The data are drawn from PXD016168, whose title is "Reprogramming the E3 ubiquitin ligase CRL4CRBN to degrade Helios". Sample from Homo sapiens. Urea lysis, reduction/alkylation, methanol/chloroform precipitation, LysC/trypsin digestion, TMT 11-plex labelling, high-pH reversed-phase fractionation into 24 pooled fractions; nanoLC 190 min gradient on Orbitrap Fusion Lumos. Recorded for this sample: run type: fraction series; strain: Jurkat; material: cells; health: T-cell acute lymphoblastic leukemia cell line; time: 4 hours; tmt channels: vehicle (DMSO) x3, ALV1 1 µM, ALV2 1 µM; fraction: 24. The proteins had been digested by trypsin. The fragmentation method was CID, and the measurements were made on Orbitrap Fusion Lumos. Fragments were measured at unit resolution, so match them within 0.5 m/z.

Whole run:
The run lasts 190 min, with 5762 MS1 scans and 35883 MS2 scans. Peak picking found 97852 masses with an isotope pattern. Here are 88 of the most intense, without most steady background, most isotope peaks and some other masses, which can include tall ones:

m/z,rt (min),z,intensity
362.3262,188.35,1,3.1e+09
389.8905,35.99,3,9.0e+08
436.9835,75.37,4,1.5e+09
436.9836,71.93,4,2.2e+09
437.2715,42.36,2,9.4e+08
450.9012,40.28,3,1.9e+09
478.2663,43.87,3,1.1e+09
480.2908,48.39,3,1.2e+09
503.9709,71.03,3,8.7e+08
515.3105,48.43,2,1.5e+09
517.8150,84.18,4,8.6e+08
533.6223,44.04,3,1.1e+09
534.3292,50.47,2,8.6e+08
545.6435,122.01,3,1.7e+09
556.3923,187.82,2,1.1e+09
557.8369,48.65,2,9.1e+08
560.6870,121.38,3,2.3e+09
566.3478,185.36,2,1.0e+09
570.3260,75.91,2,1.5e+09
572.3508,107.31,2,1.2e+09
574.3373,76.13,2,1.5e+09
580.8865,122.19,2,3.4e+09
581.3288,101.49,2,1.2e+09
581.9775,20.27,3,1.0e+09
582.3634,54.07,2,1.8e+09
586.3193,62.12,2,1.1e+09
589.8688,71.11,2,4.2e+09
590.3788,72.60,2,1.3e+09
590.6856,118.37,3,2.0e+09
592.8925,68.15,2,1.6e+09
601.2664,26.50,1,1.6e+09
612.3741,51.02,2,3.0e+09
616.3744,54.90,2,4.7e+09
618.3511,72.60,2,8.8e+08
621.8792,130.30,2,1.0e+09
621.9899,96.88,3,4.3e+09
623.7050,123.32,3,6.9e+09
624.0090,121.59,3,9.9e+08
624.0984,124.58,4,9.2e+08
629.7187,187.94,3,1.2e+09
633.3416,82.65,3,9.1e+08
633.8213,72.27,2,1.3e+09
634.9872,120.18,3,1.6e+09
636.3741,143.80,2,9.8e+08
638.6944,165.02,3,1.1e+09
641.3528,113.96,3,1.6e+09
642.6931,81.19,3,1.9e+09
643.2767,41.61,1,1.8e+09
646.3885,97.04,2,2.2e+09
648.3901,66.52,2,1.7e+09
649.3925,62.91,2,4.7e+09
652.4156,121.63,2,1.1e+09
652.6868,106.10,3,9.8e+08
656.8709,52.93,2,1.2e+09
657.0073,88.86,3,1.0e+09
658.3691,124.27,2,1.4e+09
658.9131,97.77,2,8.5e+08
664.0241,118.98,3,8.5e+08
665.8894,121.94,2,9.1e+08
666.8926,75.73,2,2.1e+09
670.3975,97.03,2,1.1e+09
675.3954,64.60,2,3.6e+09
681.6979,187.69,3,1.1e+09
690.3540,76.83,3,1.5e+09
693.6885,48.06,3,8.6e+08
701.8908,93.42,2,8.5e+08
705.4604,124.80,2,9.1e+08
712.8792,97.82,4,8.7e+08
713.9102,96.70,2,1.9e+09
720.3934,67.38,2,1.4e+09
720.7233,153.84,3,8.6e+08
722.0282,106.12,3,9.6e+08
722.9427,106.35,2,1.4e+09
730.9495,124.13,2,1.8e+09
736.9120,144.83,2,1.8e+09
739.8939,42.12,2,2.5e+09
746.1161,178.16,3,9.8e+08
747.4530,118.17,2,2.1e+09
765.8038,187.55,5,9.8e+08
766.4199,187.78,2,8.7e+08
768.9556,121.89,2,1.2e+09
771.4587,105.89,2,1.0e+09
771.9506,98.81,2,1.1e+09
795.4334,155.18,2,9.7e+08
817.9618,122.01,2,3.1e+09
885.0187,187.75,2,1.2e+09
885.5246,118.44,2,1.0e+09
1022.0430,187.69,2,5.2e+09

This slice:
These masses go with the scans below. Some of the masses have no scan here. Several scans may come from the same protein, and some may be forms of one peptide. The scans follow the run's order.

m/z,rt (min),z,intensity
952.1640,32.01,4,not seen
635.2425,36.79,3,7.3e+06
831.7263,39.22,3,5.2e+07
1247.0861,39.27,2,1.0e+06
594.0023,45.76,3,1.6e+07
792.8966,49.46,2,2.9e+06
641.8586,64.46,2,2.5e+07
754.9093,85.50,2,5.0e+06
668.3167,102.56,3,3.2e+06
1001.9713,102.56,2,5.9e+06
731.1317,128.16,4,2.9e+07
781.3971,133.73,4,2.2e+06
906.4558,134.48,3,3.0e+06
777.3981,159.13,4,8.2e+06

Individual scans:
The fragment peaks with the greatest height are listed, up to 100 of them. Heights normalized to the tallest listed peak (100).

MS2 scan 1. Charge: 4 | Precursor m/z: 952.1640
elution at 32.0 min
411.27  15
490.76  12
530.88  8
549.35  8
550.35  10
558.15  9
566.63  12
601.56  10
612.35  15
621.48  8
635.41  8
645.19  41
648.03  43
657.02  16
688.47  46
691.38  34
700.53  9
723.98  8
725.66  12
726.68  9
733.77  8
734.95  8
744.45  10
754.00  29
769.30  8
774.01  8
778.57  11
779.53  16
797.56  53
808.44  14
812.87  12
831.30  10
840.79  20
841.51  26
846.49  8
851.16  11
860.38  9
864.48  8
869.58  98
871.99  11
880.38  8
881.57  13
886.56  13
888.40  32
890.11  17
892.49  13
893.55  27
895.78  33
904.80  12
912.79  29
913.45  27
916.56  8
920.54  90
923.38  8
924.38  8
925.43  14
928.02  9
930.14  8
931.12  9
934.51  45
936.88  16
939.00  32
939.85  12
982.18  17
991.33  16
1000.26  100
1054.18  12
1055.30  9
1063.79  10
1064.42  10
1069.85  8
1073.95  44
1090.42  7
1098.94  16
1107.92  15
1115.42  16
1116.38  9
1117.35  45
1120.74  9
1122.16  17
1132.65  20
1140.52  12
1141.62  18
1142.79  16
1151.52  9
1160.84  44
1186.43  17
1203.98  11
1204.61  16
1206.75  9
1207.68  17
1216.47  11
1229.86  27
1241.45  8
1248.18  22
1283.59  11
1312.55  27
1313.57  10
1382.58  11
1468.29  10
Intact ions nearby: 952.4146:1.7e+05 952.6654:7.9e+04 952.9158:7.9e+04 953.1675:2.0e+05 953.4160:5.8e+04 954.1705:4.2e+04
Fragment matches: 550.35 y3 +SSK[+229.1629]; 744.45 y5 +HG; 601.56 y9^2; 645.19 y10^2 +S; 688.47 y11^2 +S; 797.56 y13^2 +SM; 869.58 y15^2 +GS; 1000.26 y18^2 +SSS; 1073.95 y19^2 +F; 1117.35 y20^2 +S; 1160.84 y21^2 +S; 1203.98 y22^2 +S; 612.35 b4; 779.53 b5 +S[+79.9663]; 893.55 b6 +N; 1140.52 b8 +SC[+57.0215]; 1241.45 b9 +T; 621.48 b9^2; 1312.55 b10 +A; 1382.58 b11-NH3; 939.00 b16-H2O^2; 928.02 precursor-H3PO4^4; 1313.57 b10 13C
Candidates, best first:
1. [+229.1629]-TPPSS[+79.9663]NSC[+57.0215]TASSSSFSSSGSSMSSSQNQHGSSK[+229.1629] | weak
2. [+229.1629]-T[+79.9663]PPSSNSC[+57.0215]TASSSSFSSSGSSMSSSQNQHGSSK[+229.1629] | very weak
3. [+229.1629]-TPPS[+79.9663]SNSC[+57.0215]TASSSSFSSSGSSMSSSQNQHGSSK[+229.1629] | very weak
4. [+229.1629]-TPPSSNS[+79.9663]C[+57.0215]TASSSSFSSSGSSMSSSQNQHGSSK[+229.1629] | very weak
Localization is not certain.
Protein: Mediator of RNA polymerase II transcription subunit 1 (MED1, Q15648)

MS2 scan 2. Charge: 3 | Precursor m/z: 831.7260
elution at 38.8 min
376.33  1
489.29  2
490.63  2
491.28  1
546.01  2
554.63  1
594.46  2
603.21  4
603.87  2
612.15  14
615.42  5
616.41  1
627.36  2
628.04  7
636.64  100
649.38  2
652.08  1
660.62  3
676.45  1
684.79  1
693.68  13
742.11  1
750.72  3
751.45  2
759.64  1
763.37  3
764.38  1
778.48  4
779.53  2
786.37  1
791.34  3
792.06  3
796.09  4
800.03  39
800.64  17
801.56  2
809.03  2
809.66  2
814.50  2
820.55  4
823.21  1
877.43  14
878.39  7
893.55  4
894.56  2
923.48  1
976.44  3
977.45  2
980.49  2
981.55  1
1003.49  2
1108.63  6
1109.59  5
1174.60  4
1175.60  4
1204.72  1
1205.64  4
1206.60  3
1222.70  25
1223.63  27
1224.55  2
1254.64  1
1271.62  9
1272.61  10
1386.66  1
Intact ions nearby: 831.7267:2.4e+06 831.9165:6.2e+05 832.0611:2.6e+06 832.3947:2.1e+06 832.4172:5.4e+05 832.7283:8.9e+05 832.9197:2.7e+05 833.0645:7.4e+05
Fragment matches: 649.38 y5; 763.37 y6 +N; 877.43 y7 +N; 976.44 y8 +V; 1174.60 y10 +PT; 1271.62 y11 +P; 636.64 y11^2; 693.68 y12^2 +N; 615.42 b4; 778.48 b5 +Y; 893.55 b6 +D; 1108.63 b8 +SQ; 1222.70 b9 +N; 612.15 b9^2; 660.62 b10^2 +P; 792.06 y14-H2O^2; 1205.64 b9-NH3; 800.03 b13-H2O^2; 616.41 b4 13C; 764.38 y6 13C; 779.53 b5 13C; 878.39 y7 13C; 894.56 b6 13C; 977.45 y8 13C; 1109.59 b8 13C; 1175.60 y10 13C; 1206.60 b9-NH3 13C
Candidates, best first:
1. [+229.1629]-QSGLYDSQNPPTVNNC[+57.0215]AQDR | very strong
Protein: Formin-binding protein 1 (FNBP1, Q96RU3)

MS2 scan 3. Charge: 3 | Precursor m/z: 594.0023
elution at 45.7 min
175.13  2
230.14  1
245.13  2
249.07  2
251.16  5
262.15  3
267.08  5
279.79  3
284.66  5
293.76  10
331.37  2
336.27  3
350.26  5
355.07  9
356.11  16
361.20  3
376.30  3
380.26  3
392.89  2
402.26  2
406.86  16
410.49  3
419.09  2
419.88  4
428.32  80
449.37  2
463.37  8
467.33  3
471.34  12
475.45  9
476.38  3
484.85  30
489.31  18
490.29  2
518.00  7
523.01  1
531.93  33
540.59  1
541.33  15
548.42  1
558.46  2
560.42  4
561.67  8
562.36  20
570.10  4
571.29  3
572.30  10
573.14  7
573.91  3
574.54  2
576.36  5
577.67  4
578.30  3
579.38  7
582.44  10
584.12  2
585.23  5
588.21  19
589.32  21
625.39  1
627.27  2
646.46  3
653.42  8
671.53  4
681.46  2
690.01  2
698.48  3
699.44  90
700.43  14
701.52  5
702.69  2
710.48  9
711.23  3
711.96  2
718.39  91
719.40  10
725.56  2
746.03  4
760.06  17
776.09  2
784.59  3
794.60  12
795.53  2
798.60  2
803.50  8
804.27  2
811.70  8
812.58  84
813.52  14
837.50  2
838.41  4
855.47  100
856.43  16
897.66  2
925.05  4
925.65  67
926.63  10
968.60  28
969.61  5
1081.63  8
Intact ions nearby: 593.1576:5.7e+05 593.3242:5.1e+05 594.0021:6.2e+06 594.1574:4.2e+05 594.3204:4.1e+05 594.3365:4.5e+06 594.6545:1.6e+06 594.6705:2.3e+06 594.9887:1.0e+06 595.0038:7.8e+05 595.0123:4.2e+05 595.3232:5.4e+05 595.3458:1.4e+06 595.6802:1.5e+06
Fragment matches: 262.15 y2 +SR; 475.45 y4 +NV; 589.32 y5 +N; 718.39 y6 +E; 855.47 y7 +H; 428.32 y7^2; 968.60 y8 +L; 484.85 y8^2; 1081.63 y9 +I; 541.33 y9^2; 646.46 y11^2 +PI; 725.56 y13^2 +AS; 402.26 b2 +[+229.1629]-TA; 489.31 b3 +S; 293.76 b4^2 +P; 699.44 b5 +I; 812.58 b6 +I; 406.86 b6^2; 925.65 b7 +L; 463.37 b7^2; 531.93 b8^2 +H; 653.42 b10^2 +EN; 710.48 b11^2 +N; 760.06 b12^2 +V; 803.50 b13^2 +S; 572.30 y5-NH3; 471.34 b3-H2O; 784.59 a6; 794.60 b13-H2O^2 or b6-H2O; 588.21 precursor-H2O^3; 476.38 y4 13C; 490.29 b3 13C; 719.40 y6 13C; 813.52 b6 13C; 856.43 y7 13C; 926.63 b7 13C; 969.61 y8 13C
Candidates, best first:
1. [+229.1629]-TASPIILHENNVSR | very strong
Protein: Mediator of RNA polymerase II transcription subunit 1 (MED1, Q15648)

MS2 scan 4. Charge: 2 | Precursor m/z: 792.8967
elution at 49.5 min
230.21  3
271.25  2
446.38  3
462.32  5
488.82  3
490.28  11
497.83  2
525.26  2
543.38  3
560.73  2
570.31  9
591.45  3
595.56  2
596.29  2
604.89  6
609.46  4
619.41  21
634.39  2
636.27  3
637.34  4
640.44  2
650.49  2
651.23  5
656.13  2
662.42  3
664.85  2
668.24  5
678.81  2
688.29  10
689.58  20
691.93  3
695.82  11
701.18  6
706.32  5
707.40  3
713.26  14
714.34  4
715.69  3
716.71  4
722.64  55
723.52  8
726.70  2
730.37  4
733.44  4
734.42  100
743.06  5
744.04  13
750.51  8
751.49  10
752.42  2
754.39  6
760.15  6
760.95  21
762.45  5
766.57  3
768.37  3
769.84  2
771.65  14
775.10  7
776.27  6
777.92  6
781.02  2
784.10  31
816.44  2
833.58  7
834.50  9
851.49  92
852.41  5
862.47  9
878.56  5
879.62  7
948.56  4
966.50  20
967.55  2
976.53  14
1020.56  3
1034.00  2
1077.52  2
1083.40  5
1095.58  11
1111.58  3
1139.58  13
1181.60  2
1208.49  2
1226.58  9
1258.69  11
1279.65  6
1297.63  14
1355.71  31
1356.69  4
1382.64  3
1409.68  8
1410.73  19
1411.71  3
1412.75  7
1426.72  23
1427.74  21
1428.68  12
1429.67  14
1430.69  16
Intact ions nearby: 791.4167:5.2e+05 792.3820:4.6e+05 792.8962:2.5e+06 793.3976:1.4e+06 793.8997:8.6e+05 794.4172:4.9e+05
Fragment matches: 446.38 y4; 609.46 y5 +Y; 851.49 y7 +QN; 966.50 y8 +D; 1095.58 y9 +E; 1258.69 y10 +Y; 490.28 b2 +[+229.1629]-PY; 619.41 b3 +E; 734.42 b4 +D; 862.47 b5 +Q; 976.53 b6 +N; 1139.58 b7 +Y; 1226.58 b8 +S; 1297.63 b9 +A; 1410.73 b10 +L; 271.25 y2-NH3; 1077.52 y9-H2O; 1279.65 b9-H2O; 462.32 a2; 1111.58 a7; 834.50 y7-NH3 or a5; 784.10 precursor-H2O^2; 852.41 y7 13C; 967.55 y8 13C; 1411.71 b10 13C
Candidates, best first:
1. [+229.1629]-PYEDQNYSALR | very strong
Protein: Calpain-5 (CAPN5, O15484)

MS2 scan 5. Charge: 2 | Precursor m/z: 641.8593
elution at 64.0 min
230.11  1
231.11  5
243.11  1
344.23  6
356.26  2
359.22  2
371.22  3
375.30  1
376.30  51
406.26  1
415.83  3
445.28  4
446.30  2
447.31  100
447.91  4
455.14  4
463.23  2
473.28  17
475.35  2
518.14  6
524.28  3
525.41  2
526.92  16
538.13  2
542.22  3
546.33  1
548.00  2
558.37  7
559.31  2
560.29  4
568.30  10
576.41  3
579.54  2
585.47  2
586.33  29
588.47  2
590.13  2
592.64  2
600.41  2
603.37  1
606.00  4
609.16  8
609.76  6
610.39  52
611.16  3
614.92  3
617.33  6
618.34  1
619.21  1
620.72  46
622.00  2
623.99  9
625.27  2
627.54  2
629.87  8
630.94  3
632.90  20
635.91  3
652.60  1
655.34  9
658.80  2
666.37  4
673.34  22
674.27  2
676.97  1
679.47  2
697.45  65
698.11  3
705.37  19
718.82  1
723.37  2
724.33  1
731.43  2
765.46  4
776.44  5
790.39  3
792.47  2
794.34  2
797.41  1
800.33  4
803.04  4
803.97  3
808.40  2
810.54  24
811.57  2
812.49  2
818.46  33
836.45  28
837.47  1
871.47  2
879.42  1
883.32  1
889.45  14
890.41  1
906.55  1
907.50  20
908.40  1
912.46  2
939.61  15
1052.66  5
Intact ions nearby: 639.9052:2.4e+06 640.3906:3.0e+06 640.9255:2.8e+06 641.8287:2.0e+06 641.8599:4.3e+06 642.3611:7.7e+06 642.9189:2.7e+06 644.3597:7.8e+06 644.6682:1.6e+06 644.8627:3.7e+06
Fragment matches: 376.30 y1 +K[+229.1629]; 447.31 y2 +A; 610.39 y3 +Y; 697.45 y4 +S; 810.54 y5 +L; 939.61 y6 +E; 1052.66 y7 +I; 526.92 y7^2; 231.11 b2 +TE; 344.23 b3 +I; 473.28 b4 +E; 586.33 b5 +L; 673.34 b6 +S; 836.45 b7 +Y; 907.50 b8 +A; 568.30 b5-H2O; 655.34 b6-H2O; 818.46 b7-H2O; 889.45 b8-H2O; 445.28 a4; 558.37 a5; 808.40 a7; 632.90 precursor-H2O^2; 674.27 b6 13C; 811.57 y5 13C; 837.47 b7 13C; 890.41 b8-H2O 13C; 908.40 b8 13C
Candidates, best first:
1. TEIELSYAK[+229.1629] | very strong
Protein: Formin-binding protein 1 (FNBP1, Q96RU3)

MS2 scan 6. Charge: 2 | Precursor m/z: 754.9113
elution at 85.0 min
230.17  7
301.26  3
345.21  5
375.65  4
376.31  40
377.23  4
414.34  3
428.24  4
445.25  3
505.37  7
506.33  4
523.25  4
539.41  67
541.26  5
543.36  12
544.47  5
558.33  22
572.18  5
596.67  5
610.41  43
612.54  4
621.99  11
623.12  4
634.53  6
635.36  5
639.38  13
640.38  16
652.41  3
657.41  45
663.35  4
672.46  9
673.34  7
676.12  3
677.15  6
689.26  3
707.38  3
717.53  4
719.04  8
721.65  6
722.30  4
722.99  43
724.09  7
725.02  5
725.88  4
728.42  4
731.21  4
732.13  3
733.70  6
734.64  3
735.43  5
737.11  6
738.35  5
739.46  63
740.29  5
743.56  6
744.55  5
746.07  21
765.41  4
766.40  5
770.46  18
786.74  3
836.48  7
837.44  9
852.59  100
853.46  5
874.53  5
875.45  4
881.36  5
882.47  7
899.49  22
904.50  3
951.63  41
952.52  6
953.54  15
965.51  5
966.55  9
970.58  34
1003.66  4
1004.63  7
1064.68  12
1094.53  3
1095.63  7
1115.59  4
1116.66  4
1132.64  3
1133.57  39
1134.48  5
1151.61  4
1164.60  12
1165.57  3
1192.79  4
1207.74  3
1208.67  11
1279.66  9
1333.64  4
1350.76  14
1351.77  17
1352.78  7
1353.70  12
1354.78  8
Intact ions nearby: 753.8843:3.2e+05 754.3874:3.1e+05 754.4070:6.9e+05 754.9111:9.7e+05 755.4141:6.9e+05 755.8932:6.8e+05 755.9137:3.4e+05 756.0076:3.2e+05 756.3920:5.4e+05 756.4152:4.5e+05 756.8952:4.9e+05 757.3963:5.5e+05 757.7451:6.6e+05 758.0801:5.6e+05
Fragment matches: 376.31 y1 +K[+229.1629]; 539.41 y2 +Y; 610.41 y3 +A; 739.46 y4 +E; 852.59 y5 +I; 951.63 y6 +V; 1064.68 y7 +L; 1192.79 y8 +Q; 1279.66 y9 +S; 230.17 b2 +ND; 445.25 b4 +SQ; 558.33 b5 +L; 657.41 b6 +V; 770.46 b7 +I; 899.49 b8 +E; 970.58 b9 +A; 1133.57 b10 +Y; 428.24 b4-NH3; 541.26 b5-NH3; 639.38 b6-H2O; 882.47 b8-NH3; 953.54 b9-NH3; 1115.59 b10-H2O; 1116.66 b10-NH3; 640.38 b6-NH3 or y9^2; 746.07 precursor-H2O^2; 377.23 y1 13C; 740.29 y4 13C; 853.46 y5 13C; 1134.48 b10 13C
Candidates, best first:
1. NDSQLVIEAYK[+229.1629] | very strong
Protein: Formin-binding protein 1 (FNBP1, Q96RU3)

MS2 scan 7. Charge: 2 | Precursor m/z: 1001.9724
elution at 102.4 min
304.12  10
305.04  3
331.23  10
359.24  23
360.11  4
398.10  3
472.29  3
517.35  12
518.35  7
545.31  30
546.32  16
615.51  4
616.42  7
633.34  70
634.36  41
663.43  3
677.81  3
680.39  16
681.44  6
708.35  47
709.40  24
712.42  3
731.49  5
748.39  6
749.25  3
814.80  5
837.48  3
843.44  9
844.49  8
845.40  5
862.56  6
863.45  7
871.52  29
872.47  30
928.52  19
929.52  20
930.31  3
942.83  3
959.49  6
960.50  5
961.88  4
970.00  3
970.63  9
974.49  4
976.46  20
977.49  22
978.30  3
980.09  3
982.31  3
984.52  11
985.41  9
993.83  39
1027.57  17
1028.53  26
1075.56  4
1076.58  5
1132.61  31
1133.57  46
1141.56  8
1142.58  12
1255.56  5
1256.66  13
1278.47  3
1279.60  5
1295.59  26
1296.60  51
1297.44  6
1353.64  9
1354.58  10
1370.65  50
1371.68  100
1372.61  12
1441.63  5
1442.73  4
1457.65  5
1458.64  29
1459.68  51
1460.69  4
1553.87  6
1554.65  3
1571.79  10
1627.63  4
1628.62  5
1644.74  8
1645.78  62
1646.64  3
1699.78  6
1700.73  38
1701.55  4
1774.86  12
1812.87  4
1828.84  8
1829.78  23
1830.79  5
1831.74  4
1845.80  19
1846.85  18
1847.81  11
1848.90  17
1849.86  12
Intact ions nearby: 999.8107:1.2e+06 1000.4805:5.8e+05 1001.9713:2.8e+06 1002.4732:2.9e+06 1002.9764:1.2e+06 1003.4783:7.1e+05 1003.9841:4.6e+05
Fragment matches: 304.12 y2 +ER; 546.32 y4 +LE; 633.34 y5 +S; 748.39 y6 +D; 862.56 y7 +N; 976.46 y8 +N; 1075.56 y9 +V; 1132.61 y10 +G; 1295.59 y11 +Y; 1458.64 y12 +Y; 1644.74 y13 +W; 359.24 b1 +[+229.1629]-E; 545.31 b2 +W; 708.35 b3 +Y; 871.52 b4 +Y; 928.52 b5 +G; 1027.57 b6 +V; 1141.56 b7 +N; 1255.56 b8 +N; 1370.65 b9 +D; 1457.65 b10 +S; 1699.78 b12 +LE; 1828.84 b13 +E; 616.42 y5-NH3; 959.49 y8-NH3; 1441.63 y12-NH3; 1627.63 y13-NH3; 1353.64 b9-NH3; 1553.87 b11-NH3; 331.23 a1; 517.35 a2; 680.39 a3; 843.44 a4; 993.83 precursor-NH3^2; 360.11 b1 13C; 709.40 b3 13C; 749.25 y6 13C; 1442.73 y12-NH3 13C
Candidates, best first:
1. [+229.1629]-EWYYGVNNDSLEER | very strong
Protein: Protein kintoun (DNAAF2, Q9NVR5)

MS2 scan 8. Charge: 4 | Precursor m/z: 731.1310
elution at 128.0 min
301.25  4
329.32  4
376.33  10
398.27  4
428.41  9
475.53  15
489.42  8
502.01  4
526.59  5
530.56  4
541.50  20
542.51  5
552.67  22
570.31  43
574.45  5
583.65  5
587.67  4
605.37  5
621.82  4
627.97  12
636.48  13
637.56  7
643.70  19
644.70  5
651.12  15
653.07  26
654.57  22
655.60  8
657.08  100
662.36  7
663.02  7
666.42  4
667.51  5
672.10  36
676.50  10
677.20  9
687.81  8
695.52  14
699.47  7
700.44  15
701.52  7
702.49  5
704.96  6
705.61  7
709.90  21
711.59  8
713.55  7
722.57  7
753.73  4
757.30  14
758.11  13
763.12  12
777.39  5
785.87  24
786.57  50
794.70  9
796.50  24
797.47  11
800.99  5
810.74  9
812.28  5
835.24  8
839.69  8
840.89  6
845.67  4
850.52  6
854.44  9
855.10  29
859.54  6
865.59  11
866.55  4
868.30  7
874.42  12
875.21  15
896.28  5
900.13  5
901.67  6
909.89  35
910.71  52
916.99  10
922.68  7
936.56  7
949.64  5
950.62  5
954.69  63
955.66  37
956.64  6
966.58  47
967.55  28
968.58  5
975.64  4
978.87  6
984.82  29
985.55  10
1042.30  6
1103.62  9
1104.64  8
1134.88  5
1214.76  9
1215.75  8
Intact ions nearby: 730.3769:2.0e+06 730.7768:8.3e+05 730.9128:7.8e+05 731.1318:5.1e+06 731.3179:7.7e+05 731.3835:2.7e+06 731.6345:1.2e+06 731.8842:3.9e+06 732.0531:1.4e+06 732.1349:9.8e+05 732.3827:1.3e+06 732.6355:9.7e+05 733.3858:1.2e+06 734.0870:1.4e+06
Fragment matches: 489.42 y4; 636.48 y5 +F; 796.50 y6 +C[+57.0215]; 966.58 y8 +GL; 1103.62 y9 +H; 785.87 y14^2; 854.44 y15^2 +H; 570.31 y15^3; 984.82 y17^2 +PY; 657.08 y17^3; 794.70 y21^3; 329.32 b1 +[+229.1629]-V; 428.41 b2 +V; 541.50 b3 +I; 654.57 b4 +L; 711.59 b5 +G; 839.69 b6 +Q; 954.69 b7 +D; 1214.76 b9 +PY; 676.50 b10^2 +H; 810.74 b13^2 +GPN; 909.89 b15^2 +QA; 653.07 b16^3 +H; 672.10 b17^3 +G; 763.12 b19^3 +LC[+57.0215]; 865.59 b14-H2O^2 or y23^3; 542.51 b3 13C; 637.56 y5 13C; 655.60 b4 13C; 797.47 y6 13C; 840.89 b6 13C; 955.66 b7 13C; 967.55 y8 13C; 1104.64 y9 13C; 1215.75 b9 13C
Candidates, best first:
1. [+229.1629]-VVILGQDPYHGPNQAHGLC[+57.0215]FSVQR | very strong
Protein: Uracil-DNA glycosylase (UNG, P13051)

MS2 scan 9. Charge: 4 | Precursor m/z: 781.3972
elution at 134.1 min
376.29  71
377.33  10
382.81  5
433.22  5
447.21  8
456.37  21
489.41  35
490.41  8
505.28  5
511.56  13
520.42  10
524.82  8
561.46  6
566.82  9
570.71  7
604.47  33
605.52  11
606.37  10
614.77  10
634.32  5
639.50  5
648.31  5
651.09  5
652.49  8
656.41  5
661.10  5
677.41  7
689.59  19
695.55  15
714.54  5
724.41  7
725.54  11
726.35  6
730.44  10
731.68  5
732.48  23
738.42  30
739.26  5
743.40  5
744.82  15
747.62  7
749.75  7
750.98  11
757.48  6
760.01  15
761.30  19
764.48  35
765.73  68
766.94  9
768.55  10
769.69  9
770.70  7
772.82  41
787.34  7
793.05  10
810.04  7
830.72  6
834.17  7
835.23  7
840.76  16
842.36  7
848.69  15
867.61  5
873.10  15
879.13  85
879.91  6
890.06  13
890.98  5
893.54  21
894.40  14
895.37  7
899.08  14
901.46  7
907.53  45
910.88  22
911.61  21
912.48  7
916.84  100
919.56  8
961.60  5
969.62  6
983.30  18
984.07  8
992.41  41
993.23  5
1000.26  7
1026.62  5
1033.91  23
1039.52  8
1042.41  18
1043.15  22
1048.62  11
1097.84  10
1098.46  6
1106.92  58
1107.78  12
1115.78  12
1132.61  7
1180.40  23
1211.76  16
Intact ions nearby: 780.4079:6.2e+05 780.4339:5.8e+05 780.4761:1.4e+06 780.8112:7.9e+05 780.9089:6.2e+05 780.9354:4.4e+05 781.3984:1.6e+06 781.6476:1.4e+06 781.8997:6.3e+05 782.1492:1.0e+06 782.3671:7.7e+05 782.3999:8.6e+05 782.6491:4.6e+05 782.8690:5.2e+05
Fragment matches: 376.29 y1 +K[+229.1629]; 489.41 y2 +I; 604.47 y3 +D; 764.48 y4 +C[+57.0215]; 382.81 y4^2; 911.61 y5 +M[+15.9949]; 456.37 y5^2; 1039.52 y6 +Q; 520.42 y6^2; 901.46 y12^2; 1115.78 y16^2; 730.44 b4; 893.54 b5 +Y; 725.54 b10^2; 848.69 b12^2 +VF; 899.08 b13^2 +T; 992.41 b14^2 +W; 1106.92 b16^2 +TQ; 1180.40 b17^2 +M[+15.9949]; 879.13 b19^3 +C[+57.0215]D; 916.84 b20^3 +I; 890.06 b13-H2O^2; 377.33 y1 13C; 490.41 y2 13C; 605.52 y3 13C; 894.40 b5 13C; 912.48 y5 13C
Candidates, best first:
1. [+229.1629]-HYTVYPPPHQVFTWTQM[+15.9949]C[+57.0215]DIK[+229.1629] | very strong
Protein: Uracil-DNA glycosylase (UNG, P13051)

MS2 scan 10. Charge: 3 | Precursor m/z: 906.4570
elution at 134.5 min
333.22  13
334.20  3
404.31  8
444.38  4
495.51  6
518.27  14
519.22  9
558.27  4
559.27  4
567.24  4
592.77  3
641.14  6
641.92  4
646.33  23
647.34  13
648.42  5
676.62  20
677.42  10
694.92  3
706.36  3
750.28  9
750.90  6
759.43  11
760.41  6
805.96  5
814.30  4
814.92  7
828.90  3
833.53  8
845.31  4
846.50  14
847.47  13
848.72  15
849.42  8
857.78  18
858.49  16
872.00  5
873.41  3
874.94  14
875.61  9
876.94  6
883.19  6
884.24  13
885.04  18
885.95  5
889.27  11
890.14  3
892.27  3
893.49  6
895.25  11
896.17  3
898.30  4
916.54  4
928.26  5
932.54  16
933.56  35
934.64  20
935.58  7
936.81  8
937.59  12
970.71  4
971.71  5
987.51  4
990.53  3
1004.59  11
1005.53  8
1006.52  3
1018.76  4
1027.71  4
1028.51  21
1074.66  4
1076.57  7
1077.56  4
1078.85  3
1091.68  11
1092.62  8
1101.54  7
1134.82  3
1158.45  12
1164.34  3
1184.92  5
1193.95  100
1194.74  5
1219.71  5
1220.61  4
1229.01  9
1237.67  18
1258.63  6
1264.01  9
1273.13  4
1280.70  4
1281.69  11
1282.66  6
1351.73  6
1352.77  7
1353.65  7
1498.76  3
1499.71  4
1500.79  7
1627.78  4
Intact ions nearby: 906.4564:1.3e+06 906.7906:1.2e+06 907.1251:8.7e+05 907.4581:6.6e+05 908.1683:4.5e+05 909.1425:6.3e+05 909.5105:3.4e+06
Fragment matches: 333.22 y3 +SAR; 404.31 y4 +A; 518.27 y5 +N; 646.33 y6 +Q; 759.43 y7 +L; 846.50 y8 +S; 933.56 y9 +S; 1004.59 y10 +A; 1219.71 y12 +QS; 1193.95 y23^2; 444.38 b2 +[+229.1629]-TI; 833.53 b5 +TC[+57.0215]Q; 932.54 b6 +V; 1076.57 b8 +GS; 1280.70 b10 +GF; 1351.73 b11 +A; 676.62 b11^2; 1498.76 b12 +F; 750.28 b12^2; 857.78 b14^2 +QS; 987.51 y10-NH3; 1091.68 y11 or b19-H2O^2; 760.41 y7 13C; 934.64 y9 13C; 1005.53 y10 13C; 1077.56 b8 13C; 1220.61 y12 13C
Candidates, best first:
1. [+229.1629]-TITC[+57.0215]QVGSGFAFQSASSLQNASAR | very strong
Protein: Meiosis regulator and mRNA stability factor 1 (MARF1, Q9Y4F3)

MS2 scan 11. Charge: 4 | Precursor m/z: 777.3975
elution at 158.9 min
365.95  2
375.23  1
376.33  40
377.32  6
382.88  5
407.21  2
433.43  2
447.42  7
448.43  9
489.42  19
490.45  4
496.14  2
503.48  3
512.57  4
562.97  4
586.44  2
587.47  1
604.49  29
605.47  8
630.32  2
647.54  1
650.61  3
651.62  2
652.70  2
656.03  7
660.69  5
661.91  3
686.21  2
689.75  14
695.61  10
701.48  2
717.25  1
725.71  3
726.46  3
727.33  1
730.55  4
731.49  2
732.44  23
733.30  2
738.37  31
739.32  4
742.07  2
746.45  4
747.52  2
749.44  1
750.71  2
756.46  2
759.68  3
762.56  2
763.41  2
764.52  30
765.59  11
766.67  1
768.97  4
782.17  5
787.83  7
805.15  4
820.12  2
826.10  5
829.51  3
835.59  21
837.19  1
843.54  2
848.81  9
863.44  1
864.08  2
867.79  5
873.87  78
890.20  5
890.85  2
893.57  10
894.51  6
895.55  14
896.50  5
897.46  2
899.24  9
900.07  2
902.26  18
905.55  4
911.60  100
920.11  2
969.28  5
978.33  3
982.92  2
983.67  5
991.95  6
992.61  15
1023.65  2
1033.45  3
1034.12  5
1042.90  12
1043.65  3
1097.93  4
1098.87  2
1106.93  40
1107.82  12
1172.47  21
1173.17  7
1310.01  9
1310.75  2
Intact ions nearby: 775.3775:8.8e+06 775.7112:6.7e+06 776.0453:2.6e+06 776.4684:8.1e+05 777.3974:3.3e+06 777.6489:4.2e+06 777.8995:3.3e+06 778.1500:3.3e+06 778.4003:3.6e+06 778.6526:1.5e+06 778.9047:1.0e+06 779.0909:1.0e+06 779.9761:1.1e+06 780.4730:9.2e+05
Against scan 9, the neutral mass is about 16.00 Da lighter. The peaks in common include scan 9's b4, b12^2, b13^2, b16^2, y1, y2, y3 and y4. Shifted by that mass, divided by the ion's charge: scan 9's b17^2 to 1172.47, b19^3 to 873.87, b20^3 to 911.60, y5 to 895.55, y5^2 to 448.43.
Fragment matches: 376.33 y1 +K[+229.1629]; 489.42 y2 +I; 604.49 y3 +D; 764.52 y4 +C[+57.0215]; 895.55 y5 +M; 448.43 y5^2; 1023.65 y6 +Q; 829.51 y11^2; 730.55 b4; 848.81 b12^2; 899.24 b13^2 +T; 1042.90 b15^2 +WT; 695.61 b15^3; 1106.93 b16^2 +Q; 738.37 b16^3; 1172.47 b17^2 +M; 1310.01 b19^2 +C[+57.0215]D; 873.87 b19^3; 911.60 b20^3 +I; 746.45 y4-H2O; 893.57 b5 or y12^2; 377.32 y1 13C; 490.45 y2 13C; 605.47 y3 13C; 731.49 b4 13C; 765.59 y4 13C; 896.50 y5 13C
Candidates, best first:
1. [+229.1629]-HYTVYPPPHQVFTWTQMC[+57.0215]DIK[+229.1629] | very strong
Protein: Uracil-DNA glycosylase (UNG, P13051)

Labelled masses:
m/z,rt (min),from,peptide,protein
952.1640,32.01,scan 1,[+229.1629]-TPPSS[+79.9663]NSC[+57.0215]TASSSSFSSSGSSMSSSQNQHGSSK[+229.1629] (site uncertain),MED1
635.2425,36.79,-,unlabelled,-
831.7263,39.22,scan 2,[+229.1629]-QSGLYDSQNPPTVNNC[+57.0215]AQDR,FNBP1
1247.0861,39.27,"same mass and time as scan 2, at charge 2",[+229.1629]-QSGLYDSQNPPTVNNC[+57.0215]AQDR,FNBP1
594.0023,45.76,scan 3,[+229.1629]-TASPIILHENNVSR,MED1
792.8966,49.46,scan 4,[+229.1629]-PYEDQNYSALR,CAPN5
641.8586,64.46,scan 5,TEIELSYAK[+229.1629],FNBP1
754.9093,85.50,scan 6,NDSQLVIEAYK[+229.1629],FNBP1
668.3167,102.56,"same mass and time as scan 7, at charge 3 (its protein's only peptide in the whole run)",[+229.1629]-EWYYGVNNDSLEER,DNAAF2 (rests on one peptide)
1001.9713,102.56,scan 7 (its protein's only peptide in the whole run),[+229.1629]-EWYYGVNNDSLEER,DNAAF2 (rests on one peptide)
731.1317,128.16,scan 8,[+229.1629]-VVILGQDPYHGPNQAHGLC[+57.0215]FSVQR,UNG
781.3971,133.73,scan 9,[+229.1629]-HYTVYPPPHQVFTWTQM[+15.9949]C[+57.0215]DIK[+229.1629],UNG
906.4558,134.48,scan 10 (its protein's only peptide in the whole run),[+229.1629]-TITC[+57.0215]QVGSGFAFQSASSLQNASAR,MARF1 (rests on one peptide)
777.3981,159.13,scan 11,[+229.1629]-HYTVYPPPHQVFTWTQMC[+57.0215]DIK[+229.1629],UNG

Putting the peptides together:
- Scans 1 and 3: 2 peptides of Mediator of RNA polymerase II transcription subunit 1 (MED1, Q15648). These scans cover residues 236-249 and 1259-1291 of its 1581 residues.
- Scans 2, 5 and 6: 3 peptides of Formin-binding protein 1 (FNBP1, Q96RU3). These scans cover residues 36-44, 263-273 and 496-515 of its 617 residues.
- Scans 8, 9 and 11: 2 peptides of Uracil-DNA glycosylase (UNG, P13051). These scans cover residues 124-144 and 148-171 of its 313 residues.